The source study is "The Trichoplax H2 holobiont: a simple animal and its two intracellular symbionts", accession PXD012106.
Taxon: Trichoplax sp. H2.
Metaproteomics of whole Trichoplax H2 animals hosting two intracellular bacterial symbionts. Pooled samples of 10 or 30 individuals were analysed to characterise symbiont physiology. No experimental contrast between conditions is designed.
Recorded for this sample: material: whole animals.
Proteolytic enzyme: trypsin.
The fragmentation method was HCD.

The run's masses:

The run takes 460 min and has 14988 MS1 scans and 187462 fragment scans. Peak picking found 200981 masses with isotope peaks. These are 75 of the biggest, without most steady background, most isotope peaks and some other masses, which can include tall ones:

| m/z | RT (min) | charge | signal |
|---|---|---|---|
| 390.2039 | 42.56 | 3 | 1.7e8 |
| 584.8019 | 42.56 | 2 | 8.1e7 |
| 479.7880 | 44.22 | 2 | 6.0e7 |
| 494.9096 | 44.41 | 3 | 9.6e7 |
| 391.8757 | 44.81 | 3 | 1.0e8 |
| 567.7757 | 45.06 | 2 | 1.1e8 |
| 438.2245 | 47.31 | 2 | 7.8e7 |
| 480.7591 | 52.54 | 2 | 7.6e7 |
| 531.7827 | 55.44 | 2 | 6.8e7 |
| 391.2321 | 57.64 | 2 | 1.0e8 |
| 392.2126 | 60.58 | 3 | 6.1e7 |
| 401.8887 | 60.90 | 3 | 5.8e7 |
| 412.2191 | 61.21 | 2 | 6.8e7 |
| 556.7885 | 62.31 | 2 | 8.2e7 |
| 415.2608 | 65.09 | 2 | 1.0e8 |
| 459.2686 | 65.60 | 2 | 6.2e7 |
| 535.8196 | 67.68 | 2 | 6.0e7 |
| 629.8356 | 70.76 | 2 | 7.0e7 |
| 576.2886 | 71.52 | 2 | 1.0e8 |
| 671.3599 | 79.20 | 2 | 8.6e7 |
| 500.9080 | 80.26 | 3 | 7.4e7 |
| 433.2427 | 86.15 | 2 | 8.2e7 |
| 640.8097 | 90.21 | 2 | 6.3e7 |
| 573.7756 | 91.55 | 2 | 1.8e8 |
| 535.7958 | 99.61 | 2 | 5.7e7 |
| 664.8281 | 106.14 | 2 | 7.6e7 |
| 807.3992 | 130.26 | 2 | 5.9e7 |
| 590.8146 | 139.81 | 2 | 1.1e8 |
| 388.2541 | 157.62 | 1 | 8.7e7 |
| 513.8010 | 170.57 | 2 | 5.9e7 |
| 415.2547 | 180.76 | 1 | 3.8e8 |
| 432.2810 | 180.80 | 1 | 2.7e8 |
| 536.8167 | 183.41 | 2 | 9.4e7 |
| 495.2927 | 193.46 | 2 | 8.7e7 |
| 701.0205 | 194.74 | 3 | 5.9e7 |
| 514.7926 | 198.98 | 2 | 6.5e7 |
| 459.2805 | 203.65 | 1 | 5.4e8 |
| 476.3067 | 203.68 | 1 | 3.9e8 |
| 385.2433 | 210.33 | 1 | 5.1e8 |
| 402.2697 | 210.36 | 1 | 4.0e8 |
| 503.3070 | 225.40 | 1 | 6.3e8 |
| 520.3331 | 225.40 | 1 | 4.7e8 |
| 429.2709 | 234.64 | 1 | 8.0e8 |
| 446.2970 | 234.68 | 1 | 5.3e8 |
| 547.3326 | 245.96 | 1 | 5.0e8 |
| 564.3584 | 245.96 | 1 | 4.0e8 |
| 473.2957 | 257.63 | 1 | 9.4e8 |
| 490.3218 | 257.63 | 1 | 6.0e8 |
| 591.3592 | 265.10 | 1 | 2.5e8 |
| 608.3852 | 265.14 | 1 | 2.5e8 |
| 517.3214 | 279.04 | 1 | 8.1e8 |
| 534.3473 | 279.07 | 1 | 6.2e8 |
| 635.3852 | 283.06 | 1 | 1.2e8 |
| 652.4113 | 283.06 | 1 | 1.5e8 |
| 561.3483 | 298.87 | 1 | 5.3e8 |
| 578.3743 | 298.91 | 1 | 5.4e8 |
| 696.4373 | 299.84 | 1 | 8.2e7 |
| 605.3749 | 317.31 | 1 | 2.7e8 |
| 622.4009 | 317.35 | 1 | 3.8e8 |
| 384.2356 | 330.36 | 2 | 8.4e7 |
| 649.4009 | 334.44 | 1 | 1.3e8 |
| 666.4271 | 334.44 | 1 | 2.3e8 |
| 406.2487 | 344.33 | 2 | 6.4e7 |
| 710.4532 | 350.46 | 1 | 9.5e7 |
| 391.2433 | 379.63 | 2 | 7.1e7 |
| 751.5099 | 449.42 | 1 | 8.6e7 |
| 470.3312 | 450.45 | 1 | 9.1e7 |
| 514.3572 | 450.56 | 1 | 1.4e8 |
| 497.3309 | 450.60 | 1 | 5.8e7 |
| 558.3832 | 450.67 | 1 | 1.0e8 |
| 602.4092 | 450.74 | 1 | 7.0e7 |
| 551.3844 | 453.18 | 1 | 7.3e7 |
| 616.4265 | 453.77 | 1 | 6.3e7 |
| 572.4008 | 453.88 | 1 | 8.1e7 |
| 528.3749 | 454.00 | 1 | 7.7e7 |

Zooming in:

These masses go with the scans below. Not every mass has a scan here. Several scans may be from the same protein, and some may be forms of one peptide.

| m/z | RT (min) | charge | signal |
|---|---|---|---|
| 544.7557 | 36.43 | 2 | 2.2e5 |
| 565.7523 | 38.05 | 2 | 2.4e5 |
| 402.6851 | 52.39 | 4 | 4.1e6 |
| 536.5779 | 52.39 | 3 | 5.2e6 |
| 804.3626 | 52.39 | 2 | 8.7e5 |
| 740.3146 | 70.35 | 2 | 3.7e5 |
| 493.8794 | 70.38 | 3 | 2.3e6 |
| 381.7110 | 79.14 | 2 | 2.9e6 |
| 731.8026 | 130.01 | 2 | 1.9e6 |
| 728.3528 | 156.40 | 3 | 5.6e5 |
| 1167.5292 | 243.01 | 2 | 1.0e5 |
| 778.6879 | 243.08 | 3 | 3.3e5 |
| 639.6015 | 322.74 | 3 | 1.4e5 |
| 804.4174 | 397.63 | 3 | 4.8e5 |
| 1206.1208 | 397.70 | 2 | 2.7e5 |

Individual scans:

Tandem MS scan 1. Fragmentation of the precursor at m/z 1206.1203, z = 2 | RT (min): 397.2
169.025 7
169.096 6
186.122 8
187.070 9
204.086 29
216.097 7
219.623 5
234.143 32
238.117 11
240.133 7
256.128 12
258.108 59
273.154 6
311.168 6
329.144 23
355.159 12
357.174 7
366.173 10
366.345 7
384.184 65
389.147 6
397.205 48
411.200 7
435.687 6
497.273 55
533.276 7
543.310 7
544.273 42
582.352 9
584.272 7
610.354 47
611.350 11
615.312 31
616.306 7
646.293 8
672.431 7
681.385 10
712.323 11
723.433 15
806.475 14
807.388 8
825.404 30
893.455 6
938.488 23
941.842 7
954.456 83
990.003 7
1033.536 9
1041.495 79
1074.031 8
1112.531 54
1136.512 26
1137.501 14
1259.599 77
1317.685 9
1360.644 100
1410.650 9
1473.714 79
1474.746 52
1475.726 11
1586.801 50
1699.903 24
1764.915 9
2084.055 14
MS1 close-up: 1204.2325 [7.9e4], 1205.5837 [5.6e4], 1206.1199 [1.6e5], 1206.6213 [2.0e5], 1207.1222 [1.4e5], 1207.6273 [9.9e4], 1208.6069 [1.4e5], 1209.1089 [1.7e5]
Interpretation: ADAAPASQLLLTFASPNQAFYSK
Certainty: very high
From: ATP synthase F(1) complex subunit delta, mitochondrial (TRIADDRAFT_64074, B3S2H9, Trichoplax adhaerens)
Labelled peaks: 1360.644 (y12), 954.456 (y8), 1473.714 (y13), 1041.495 (y9), 1259.599 (y11), 384.184 (internal PASQ), 258.108 (b3), 1112.531 (y10), 1586.801 (y14), 397.205 (y3), 610.354 (internal PASQLL), 544.273 (y4), 234.143 (y2), 615.312 (y5), 825.404 (b9), 1699.903 (y15), 938.488 (b10), 329.144 (b4), 256.128 (internal PAS), 355.159 (internal DAAP), 712.323 (b8), 238.117 (internal PAS-H2O), 1033.536 (y19-NH3++), 187.070 (b2), 807.388 (b9-H2O), 240.133 (internal AAP), 216.097 (internal SQ), 311.168 (internal AAPA), 169.096 (internal AP)

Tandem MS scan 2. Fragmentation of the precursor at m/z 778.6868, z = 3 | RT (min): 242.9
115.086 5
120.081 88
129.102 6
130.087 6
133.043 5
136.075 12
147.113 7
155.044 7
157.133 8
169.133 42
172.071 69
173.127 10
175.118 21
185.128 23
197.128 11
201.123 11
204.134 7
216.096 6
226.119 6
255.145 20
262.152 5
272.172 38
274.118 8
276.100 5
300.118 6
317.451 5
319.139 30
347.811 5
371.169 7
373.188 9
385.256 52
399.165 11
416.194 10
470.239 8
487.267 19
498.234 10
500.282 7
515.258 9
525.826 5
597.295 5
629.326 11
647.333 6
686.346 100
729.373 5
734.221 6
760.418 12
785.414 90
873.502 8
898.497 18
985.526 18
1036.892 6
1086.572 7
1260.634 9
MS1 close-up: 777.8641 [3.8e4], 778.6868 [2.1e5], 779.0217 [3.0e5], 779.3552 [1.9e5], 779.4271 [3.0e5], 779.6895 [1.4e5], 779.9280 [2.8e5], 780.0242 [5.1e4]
Interpretation: GNFPVPDSC(cam)C(cam)NTSIVGEDLPR
Certainty: very high
From: Tetraspanin (TRIADDRAFT_52140, B3RLV9, Trichoplax adhaerens)
Labelled peaks: 686.346 (y6), 785.414 (y7), 120.081 (immonium F), 172.071 (b2), 385.256 (y3), 169.133 (internal PV-CO), 272.172 (y2), 319.139 (b3), 175.118 (y1), 255.145 (y2-NH3), 487.267 (a5), 985.526 (y9), 898.497 (y8), 399.165 (b4-NH3), 201.123 (internal SI), 629.326 (y5), 197.128 (internal PV), 173.127 (internal SI-CO), 416.194 (b4), 498.234 (b5-NH3), 515.258 (b5), 1086.572 (y10), 500.282 (y4), 155.044 (b2-NH3), 734.221 (internal PDSC(cam)C(cam)N), 300.118 (internal PDS), 216.096 (internal NT), 133.043 (immonium C(cam))
Looks chimeric with: IALSDNAIIENSLGK, 2+, precursor 779.43. Ions: 147.113 (y1), 185.128 (b2), 204.134 (y2), 647.333 (y6), 760.418 (y7), 873.502 (y8), 1260.634 (y12)

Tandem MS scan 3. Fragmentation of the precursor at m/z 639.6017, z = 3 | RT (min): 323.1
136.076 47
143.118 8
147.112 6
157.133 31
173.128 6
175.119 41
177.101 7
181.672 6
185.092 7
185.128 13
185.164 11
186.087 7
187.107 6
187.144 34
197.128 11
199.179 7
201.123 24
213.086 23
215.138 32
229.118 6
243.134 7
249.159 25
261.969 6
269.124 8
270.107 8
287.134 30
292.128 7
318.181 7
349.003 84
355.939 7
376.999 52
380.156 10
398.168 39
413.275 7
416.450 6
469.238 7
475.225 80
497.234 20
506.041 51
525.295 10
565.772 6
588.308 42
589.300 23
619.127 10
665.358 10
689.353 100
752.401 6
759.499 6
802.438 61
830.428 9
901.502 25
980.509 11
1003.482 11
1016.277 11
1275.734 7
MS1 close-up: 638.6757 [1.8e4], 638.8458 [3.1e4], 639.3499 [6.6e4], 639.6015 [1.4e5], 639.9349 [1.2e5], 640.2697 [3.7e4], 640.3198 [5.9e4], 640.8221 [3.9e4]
Interpretation: no peptide assigned

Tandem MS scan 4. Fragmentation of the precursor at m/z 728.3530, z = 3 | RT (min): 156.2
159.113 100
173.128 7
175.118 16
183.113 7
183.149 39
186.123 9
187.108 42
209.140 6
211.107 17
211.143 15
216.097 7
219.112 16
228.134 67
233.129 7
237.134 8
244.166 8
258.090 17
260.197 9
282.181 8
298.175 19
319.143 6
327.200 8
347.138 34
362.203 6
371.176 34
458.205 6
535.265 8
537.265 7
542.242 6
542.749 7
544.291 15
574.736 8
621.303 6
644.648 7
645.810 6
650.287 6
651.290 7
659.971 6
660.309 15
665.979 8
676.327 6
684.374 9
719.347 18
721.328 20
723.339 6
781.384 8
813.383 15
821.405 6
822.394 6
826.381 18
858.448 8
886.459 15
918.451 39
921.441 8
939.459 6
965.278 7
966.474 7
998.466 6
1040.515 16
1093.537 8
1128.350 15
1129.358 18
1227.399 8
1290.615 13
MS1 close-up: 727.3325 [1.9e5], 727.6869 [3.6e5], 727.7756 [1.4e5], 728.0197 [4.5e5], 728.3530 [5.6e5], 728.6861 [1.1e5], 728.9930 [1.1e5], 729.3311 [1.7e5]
Interpretation: no reliable match

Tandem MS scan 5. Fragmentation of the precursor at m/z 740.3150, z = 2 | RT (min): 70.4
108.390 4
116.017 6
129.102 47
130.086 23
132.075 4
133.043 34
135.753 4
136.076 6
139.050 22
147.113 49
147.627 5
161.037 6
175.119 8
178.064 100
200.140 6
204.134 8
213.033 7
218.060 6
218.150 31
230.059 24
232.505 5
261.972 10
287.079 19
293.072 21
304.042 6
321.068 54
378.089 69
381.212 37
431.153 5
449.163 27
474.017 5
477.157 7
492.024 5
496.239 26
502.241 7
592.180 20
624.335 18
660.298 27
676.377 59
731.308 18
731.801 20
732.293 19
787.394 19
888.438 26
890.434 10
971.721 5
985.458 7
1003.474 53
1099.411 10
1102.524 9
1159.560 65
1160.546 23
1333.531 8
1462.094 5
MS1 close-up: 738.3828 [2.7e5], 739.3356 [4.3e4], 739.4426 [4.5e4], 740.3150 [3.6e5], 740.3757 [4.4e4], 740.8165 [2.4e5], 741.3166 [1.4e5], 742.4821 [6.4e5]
Interpretation: C(cam)C(cam)GVDTYKDYAK
Certainty: very high
From: Tetraspanin (TRIADDRAFT_52140, B3RLV9, Trichoplax adhaerens)
Labelled peaks: 378.089 (b3), 1159.560 (y10), 321.068 (b2), 1003.474 (y8), 147.113 (y1), 129.102 (y1-H2O), 381.212 (y3), 133.043 (a1), 218.150 (y2), 449.163 (a4), 660.298 (y11++), 496.239 (y4), 888.438 (y7), 130.086 (y1-NH3), 293.072 (a2), 731.801 (prec-NH3++), 592.180 (b5), 787.394 (y6), 624.335 (y5), 731.308 (prec-H2O++), 1099.411 (b9), 502.241 (y8++), 477.157 (b4), 985.458 (y8-H2O), 136.076 (immonium Y), 218.060 (internal C(cam)G), 200.140 (y2-H2O)

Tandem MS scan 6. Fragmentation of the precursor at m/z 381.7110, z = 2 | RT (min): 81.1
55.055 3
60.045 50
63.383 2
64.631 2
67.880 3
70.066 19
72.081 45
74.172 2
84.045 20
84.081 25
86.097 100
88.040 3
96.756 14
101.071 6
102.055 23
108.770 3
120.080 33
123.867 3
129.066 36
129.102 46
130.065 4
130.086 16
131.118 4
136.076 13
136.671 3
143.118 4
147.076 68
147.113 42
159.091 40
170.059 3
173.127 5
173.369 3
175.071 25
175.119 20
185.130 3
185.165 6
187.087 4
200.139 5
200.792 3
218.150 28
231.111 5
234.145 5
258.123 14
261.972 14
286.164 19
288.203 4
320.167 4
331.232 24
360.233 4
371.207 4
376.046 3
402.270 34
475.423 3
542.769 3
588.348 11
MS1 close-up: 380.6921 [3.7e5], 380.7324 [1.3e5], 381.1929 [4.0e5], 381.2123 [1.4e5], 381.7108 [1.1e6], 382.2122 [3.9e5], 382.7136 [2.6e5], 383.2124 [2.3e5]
Interpretation: SSWALAK
Certainty: very high
From: Tetraspanin (TRIADDRAFT_52140, B3RLV9, Trichoplax adhaerens)
Labelled peaks: 86.097 (immonium L/I), 147.076 (a2), 60.045 (a1), 129.102 (y1-H2O), 147.113 (y1), 159.091 (immonium W), 402.270 (y4), 218.150 (y2), 175.071 (b2), 84.081 (immonium K-NH3), 331.232 (y3), 286.164 (y5-NH3++), 130.086 (y1-NH3), 258.123 (internal WA), 588.348 (y5), 200.139 (y2-H2O), 371.207 (internal WAL), 185.130 (internal AL)

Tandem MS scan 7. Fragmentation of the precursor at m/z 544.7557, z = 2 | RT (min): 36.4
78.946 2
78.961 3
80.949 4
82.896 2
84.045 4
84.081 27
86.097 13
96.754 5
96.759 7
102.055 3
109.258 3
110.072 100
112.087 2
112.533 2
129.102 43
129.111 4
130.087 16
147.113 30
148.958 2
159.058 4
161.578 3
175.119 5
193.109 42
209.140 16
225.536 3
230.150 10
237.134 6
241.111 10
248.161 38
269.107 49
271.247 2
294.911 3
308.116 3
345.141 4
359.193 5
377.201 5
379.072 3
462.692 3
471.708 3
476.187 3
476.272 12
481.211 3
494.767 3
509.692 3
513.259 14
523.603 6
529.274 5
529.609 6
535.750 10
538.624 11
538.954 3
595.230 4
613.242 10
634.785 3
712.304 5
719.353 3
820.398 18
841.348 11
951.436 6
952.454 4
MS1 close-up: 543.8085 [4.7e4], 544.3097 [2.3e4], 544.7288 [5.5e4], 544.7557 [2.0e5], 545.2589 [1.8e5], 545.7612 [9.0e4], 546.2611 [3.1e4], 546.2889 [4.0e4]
Interpretation: HMTQDVETK
Certainty: very high
From: Tetraspanin (TRIADDRAFT_52140, B3RLV9, Trichoplax adhaerens)
Labelled peaks: 110.072 (immonium H), 269.107 (b2), 129.102 (y1-H2O), 248.161 (y2), 147.113 (y1), 84.081 (immonium K-NH3), 820.398 (y7), 130.087 (y1-NH3), 476.272 (y4), 841.348 (b7), 230.150 (y2-H2O), 535.750 (prec-H2O++), 613.242 (b5), 241.111 (a2), 951.436 (y8), 359.193 (y3-H2O), 377.201 (y3), 712.304 (b6), 595.230 (b5-H2O), 84.045 (immonium E-H2O), 345.141 (internal TQD), 462.692 (b8-H2O++), 102.055 (immonium E), 719.353 (y6), 471.708 (b8++)

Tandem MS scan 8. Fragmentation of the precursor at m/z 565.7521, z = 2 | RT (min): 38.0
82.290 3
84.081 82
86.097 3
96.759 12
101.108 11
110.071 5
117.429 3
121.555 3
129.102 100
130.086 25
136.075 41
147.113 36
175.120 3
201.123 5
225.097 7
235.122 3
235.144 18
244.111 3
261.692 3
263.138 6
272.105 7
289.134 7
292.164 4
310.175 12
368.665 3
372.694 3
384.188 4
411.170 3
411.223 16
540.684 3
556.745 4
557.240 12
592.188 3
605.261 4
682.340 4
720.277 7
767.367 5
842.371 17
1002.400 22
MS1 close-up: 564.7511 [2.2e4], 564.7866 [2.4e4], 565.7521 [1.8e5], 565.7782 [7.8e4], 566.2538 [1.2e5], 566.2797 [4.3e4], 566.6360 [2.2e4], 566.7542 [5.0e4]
Interpretation: KC(cam)C(cam)GVDTYK
Certainty: very high
From: Tetraspanin (TRIADDRAFT_52140, B3RLV9, Trichoplax adhaerens)
Labelled peaks: 129.102 (y1-H2O), 84.081 (immonium K-NH3), 136.075 (immonium Y), 147.113 (y1), 130.086 (y1-NH3), 1002.400 (y8), 842.371 (y7), 411.223 (y3), 557.240 (prec-NH3++), 310.175 (y2), 101.108 (a1), 720.277 (b6), 272.105 (b2-NH3), 289.134 (b2), 682.340 (y6), 556.745 (prec-H2O++), 292.164 (y2-H2O), 411.170 (b7++)

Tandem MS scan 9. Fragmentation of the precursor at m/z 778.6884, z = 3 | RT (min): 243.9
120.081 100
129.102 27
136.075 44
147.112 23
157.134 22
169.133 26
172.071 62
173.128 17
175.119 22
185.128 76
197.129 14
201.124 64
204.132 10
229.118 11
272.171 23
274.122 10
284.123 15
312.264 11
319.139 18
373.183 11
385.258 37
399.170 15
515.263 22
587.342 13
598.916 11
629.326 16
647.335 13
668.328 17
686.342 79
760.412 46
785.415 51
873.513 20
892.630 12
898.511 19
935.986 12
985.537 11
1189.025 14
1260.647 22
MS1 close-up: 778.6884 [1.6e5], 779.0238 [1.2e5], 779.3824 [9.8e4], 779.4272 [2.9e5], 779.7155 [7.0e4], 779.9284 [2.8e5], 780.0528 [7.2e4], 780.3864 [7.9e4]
Same precursor as scan 2. Recurring here: scan 2's y1, y2, y3, y5, y6, y7, y8 and y9.
Interpretation: GNFPVPDSC(cam)C(cam)NTSIVGEDLPR
Certainty: very high
From: Tetraspanin (TRIADDRAFT_52140, B3RLV9, Trichoplax adhaerens)
Labelled peaks: 120.081 (immonium F), 686.342 (y6), 201.124 (internal SI), 172.071 (b2), 785.415 (y7), 385.258 (y3), 169.133 (internal PV-CO), 272.171 (y2), 175.119 (y1), 515.263 (b5), 898.511 (y8), 319.139 (b3), 668.328 (y6-H2O), 173.128 (internal SI-CO), 629.326 (y5), 399.170 (b4-NH3), 197.129 (internal PV), 985.537 (y9), 229.118 (internal DL)

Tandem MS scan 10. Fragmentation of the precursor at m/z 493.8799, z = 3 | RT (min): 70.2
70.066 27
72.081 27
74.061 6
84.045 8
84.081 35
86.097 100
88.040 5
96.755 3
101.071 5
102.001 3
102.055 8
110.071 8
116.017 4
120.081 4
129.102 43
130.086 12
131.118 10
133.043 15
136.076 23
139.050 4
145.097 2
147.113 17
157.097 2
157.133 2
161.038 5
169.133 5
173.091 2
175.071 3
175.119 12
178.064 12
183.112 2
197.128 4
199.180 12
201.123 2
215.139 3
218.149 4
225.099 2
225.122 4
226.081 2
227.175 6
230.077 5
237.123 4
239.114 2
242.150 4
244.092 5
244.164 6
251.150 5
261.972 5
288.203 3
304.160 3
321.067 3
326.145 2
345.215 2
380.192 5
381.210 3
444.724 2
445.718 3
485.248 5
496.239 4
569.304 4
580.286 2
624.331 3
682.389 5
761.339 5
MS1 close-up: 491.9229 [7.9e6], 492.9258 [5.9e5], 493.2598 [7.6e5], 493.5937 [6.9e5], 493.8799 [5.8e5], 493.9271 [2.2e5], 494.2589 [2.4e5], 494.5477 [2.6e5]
Same neutral mass as scan 5, at another charge and at about the same time. Shared peaks include scan 5's b2, y1, y2, y3, y4 and y5.
Interpretation: C(cam)C(cam)GVDTYKDYAK
Certainty: very high
From: Tetraspanin (TRIADDRAFT_52140, B3RLV9, Trichoplax adhaerens)
Labelled peaks: 129.102 (y1-H2O), 84.081 (immonium K-NH3), 72.081 (immonium V), 136.076 (immonium Y), 147.113 (y1), 133.043 (a1), 130.086 (y1-NH3), 74.061 (y1++), 88.040 (immonium D), 218.149 (y2), 496.239 (y4), 624.331 (y5), 381.210 (y3), 304.160 (y5-NH3++), 321.067 (b2), 580.286 (y10++), 444.724 (y7++), 201.123 (y2-NH3)

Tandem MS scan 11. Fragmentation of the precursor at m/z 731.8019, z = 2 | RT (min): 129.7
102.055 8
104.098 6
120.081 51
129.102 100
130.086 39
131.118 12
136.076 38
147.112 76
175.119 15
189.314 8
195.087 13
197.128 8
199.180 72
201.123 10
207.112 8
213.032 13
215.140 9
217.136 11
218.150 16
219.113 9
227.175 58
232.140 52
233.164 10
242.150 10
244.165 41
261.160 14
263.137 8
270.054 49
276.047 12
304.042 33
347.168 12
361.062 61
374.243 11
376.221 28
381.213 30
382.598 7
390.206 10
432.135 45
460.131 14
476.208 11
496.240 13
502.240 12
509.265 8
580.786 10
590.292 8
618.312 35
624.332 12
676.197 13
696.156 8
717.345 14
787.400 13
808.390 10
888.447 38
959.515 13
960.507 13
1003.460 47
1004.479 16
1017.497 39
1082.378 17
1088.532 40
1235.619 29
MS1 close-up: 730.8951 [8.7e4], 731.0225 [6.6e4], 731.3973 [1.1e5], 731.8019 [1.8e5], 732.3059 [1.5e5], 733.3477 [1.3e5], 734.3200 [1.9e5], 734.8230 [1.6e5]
Relative to scan 5, the neutral mass is about 17.03 Da lighter. Shared peaks include that scan's y2, y3, y4, y5, y6, y7, y8 and y8++. Moved by the same mass: scan 5's b2 to 304.042, b3 to 361.062, b4 to 460.131, b9 to 1082.378.
Interpretation: C(pyrocam)C(cam)GVDTYKDYAK
Certainty: high
From: Tetraspanin (TRIADDRAFT_52140, B3RLV9, Trichoplax adhaerens)
Labelled peaks: 129.102 (y1-H2O), 147.112 (y1), 361.062 (b3), 1003.460 (y8), 432.135 (a4), 130.086 (y1-NH3), 136.076 (immonium Y), 888.447 (y7), 304.042 (b2), 381.213 (y3), 1082.378 (b9), 218.150 (y2), 460.131 (b4), 496.240 (y4), 787.400 (y6), 676.197 (b6), 502.240 (y8++), 624.332 (y5), 276.047 (a2), 201.123 (y2-NH3)

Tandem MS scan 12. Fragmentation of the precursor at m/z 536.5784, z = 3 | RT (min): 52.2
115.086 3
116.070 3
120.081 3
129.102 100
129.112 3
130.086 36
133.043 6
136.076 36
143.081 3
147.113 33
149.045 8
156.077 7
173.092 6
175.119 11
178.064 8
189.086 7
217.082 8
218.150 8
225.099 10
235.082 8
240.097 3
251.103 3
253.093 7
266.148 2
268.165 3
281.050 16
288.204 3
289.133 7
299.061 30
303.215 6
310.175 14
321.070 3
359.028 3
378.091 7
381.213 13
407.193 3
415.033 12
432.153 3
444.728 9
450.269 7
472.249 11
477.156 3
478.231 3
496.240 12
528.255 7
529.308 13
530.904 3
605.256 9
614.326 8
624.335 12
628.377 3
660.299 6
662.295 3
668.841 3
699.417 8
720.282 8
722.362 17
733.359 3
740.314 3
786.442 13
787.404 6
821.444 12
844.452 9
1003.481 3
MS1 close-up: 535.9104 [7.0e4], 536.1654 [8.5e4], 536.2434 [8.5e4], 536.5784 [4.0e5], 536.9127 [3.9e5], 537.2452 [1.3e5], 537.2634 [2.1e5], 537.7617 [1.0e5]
Compared with scan 10, this peptide measures about 128.10 Da heavier. Shared peaks include that scan's y1, y2, y3, y4, y5 and y7++.
Interpretation: KC(cam)C(cam)GVDTYKDYAK
Certainty: very high
From: Tetraspanin (TRIADDRAFT_52140, B3RLV9, Trichoplax adhaerens)
Labelled peaks: 129.102 (y1-H2O), 136.076 (immonium Y), 130.086 (y1-NH3), 147.113 (y1), 381.213 (y3), 496.240 (y4), 624.335 (y5), 444.728 (y7++), 605.256 (b5), 720.282 (b6), 218.150 (y2), 289.133 (b2), 378.091 (internal C(cam)C(cam)G), 133.043 (immonium C(cam)), 787.404 (y6), 660.299 (y11++), 740.314 (y12++), 530.904 (prec-NH3+++), 478.231 (y4-H2O), 477.156 (internal C(cam)C(cam)GV), 407.193 (internal YKD), 1003.481 (y8), 432.153 (internal C(cam)GVD)
Looks chimeric with: ATLSAVPEKR, 2+, precursor 536.31. Ions: 173.092 (b2), 175.119 (y1), 303.215 (y2), 529.308 (y4), 628.377 (y5), 699.417 (y6), 786.442 (y7)

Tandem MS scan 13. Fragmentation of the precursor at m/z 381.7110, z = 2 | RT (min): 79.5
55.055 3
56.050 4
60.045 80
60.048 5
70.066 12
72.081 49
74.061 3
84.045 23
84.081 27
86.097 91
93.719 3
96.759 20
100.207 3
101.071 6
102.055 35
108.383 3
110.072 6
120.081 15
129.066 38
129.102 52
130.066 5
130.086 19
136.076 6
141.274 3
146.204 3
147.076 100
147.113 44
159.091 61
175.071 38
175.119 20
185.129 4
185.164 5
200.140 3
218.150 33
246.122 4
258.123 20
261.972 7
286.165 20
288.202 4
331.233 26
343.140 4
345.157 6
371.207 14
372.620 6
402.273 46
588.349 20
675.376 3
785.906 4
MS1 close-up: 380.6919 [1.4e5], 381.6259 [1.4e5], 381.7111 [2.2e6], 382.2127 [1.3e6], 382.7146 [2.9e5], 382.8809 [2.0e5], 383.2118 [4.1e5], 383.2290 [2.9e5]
The same precursor as scan 6, but 2 min earlier. Shared peaks include that scan's b2, y1, y2, y3, y4 and y5.
Interpretation: SSWALAK
Certainty: very high
From: Tetraspanin (TRIADDRAFT_52140, B3RLV9, Trichoplax adhaerens)
Labelled peaks: 147.076 (a2), 86.097 (immonium L/I), 60.045 (a1), 159.091 (immonium W), 129.102 (y1-H2O), 402.273 (y4), 147.113 (y1), 175.071 (b2), 218.150 (y2), 84.081 (immonium K-NH3), 331.233 (y3), 588.349 (y5), 286.165 (y5-NH3++), 258.123 (internal WA), 130.086 (y1-NH3), 371.207 (internal WAL), 345.157 (internal SWA), 185.129 (internal AL), 343.140 (b3-H2O), 200.140 (y2-H2O), 675.376 (y6)

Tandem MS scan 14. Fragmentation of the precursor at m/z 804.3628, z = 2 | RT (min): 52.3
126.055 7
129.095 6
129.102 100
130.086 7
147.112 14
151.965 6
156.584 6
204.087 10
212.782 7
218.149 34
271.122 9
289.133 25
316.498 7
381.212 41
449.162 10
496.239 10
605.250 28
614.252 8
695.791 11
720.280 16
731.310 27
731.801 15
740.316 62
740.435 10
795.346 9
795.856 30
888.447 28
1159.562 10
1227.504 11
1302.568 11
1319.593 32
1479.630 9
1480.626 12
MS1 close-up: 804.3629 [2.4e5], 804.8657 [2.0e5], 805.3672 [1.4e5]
The same neutral mass as scan 12, in a different charge state and at about the same time. Recurring here: that scan's b2, b5, b6, y1, y2, y3, y4 and y12++.
Interpretation: KC(cam)C(cam)GVDTYKDYAK
Certainty: very high
From: Tetraspanin (TRIADDRAFT_52140, B3RLV9, Trichoplax adhaerens)
Labelled peaks: 129.102 (y1-H2O), 740.316 (y12++), 381.212 (y3), 218.149 (y2), 1319.593 (y11), 795.856 (prec-NH3++), 605.250 (b5), 888.447 (y7), 731.310 (b12++), 289.133 (b2), 720.280 (b6), 731.801 (y12-NH3++), 147.112 (y1), 1480.626 (y12 isotope), 695.791 (b11++), 1227.504 (b10), 1302.568 (y11-NH3), 1159.562 (y10), 449.162 (b3), 496.239 (y4), 1479.630 (y12), 271.122 (b2-H2O), 130.086 (y1-NH3)

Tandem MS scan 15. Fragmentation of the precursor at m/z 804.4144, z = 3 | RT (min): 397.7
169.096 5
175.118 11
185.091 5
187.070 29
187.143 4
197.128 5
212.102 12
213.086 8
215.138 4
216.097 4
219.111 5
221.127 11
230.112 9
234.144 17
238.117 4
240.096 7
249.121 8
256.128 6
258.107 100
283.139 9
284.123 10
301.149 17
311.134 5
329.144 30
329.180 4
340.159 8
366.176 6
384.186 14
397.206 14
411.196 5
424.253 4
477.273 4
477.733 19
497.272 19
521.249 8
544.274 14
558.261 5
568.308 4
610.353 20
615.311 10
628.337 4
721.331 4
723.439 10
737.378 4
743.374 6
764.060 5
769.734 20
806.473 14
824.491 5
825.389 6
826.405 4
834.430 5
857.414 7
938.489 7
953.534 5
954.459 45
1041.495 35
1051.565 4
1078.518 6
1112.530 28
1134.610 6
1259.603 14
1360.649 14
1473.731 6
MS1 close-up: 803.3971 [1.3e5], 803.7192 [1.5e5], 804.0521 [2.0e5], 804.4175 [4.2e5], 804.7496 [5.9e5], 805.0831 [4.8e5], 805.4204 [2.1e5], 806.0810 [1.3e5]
Same neutral mass as scan 1, at another charge. Recurring here: scan 1's y4, y5, y8, y9, y10, y11, y12 and y13.
Interpretation: ADAAPASQLLLTFASPNQAFYSK
Certainty: very high
From: ATP synthase F(1) complex subunit delta, mitochondrial (TRIADDRAFT_64074, B3S2H9, Trichoplax adhaerens)
Labelled peaks: 258.107 (b3), 954.459 (y8), 1041.495 (y9), 329.144 (b4), 187.070 (b2), 1112.530 (y10), 610.353 (internal PASQLL), 477.733 (y8++), 497.272 (internal PASQL), 301.149 (a4), 234.144 (y2), 1259.603 (y11), 397.206 (y3), 1360.649 (y12), 544.274 (y4), 384.186 (internal PASQ), 212.102 (internal PN), 221.127 (internal TF-CO), 615.311 (y5), 230.112 (a3), 340.159 (internal PNQ), 249.121 (internal TF), 521.249 (y9++), 240.096 (b3-H2O), 857.414 (y7), 938.489 (b10), 1473.731 (y13), 256.128 (internal PAS), 1134.610 (b12-H2O), 743.374 (y6), 219.111 (internal FA), 311.134 (b4-H2O), 197.128 (internal LT-H2O), 558.261 (internal PNQAF), 169.096 (internal AP), 185.091 (internal SP), 411.196 (internal PNQA), 329.180 (internal SQL), 215.138 (internal LT), 238.117 (internal PAS-H2O), 216.097 (internal SQ), 187.143 (internal LT-CO), 721.331 (internal PNQAFY), 1051.565 (b11)

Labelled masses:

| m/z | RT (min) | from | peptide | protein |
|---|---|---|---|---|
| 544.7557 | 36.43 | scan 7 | HMTQDVETK | Tetraspanin (B3RLV9) |
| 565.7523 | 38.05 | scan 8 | KC(cam)C(cam)GVDTYK | Tetraspanin (B3RLV9) |
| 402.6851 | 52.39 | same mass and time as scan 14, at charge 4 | KC(cam)C(cam)GVDTYKDYAK | Tetraspanin (B3RLV9) |
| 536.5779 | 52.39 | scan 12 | KC(cam)C(cam)GVDTYKDYAK | Tetraspanin (B3RLV9) |
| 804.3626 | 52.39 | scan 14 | KC(cam)C(cam)GVDTYKDYAK | Tetraspanin (B3RLV9) |
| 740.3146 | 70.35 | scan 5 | C(cam)C(cam)GVDTYKDYAK | Tetraspanin (B3RLV9) |
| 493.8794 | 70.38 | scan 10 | C(cam)C(cam)GVDTYKDYAK | Tetraspanin (B3RLV9) |
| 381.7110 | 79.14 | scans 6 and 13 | SSWALAK | Tetraspanin (B3RLV9) |
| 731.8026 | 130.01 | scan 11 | C(pyrocam)C(cam)GVDTYKDYAK | Tetraspanin (B3RLV9) |
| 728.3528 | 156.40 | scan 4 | unassigned | - |
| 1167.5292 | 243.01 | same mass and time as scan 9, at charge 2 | GNFPVPDSC(cam)C(cam)NTSIVGEDLPR | Tetraspanin (B3RLV9) |
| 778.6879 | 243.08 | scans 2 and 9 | GNFPVPDSC(cam)C(cam)NTSIVGEDLPR | Tetraspanin (B3RLV9) |
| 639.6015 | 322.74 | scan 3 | unassigned | - |
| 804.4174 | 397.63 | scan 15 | ADAAPASQLLLTFASPNQAFYSK | ATP synthase F(1) complex subunit delta, mitochondrial (B3S2H9) |
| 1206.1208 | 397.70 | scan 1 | ADAAPASQLLLTFASPNQAFYSK | ATP synthase F(1) complex subunit delta, mitochondrial (B3S2H9) |

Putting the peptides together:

- Scans 2, 5, 6, 7, 8, 9, 10, 11, 12, 13 and 14: 6 peptides of Tetraspanin (TRIADDRAFT_52140, B3RLV9, Trichoplax adhaerens). These scans cover residues 102-110, 129-148 and 158-178 of its 255 residues.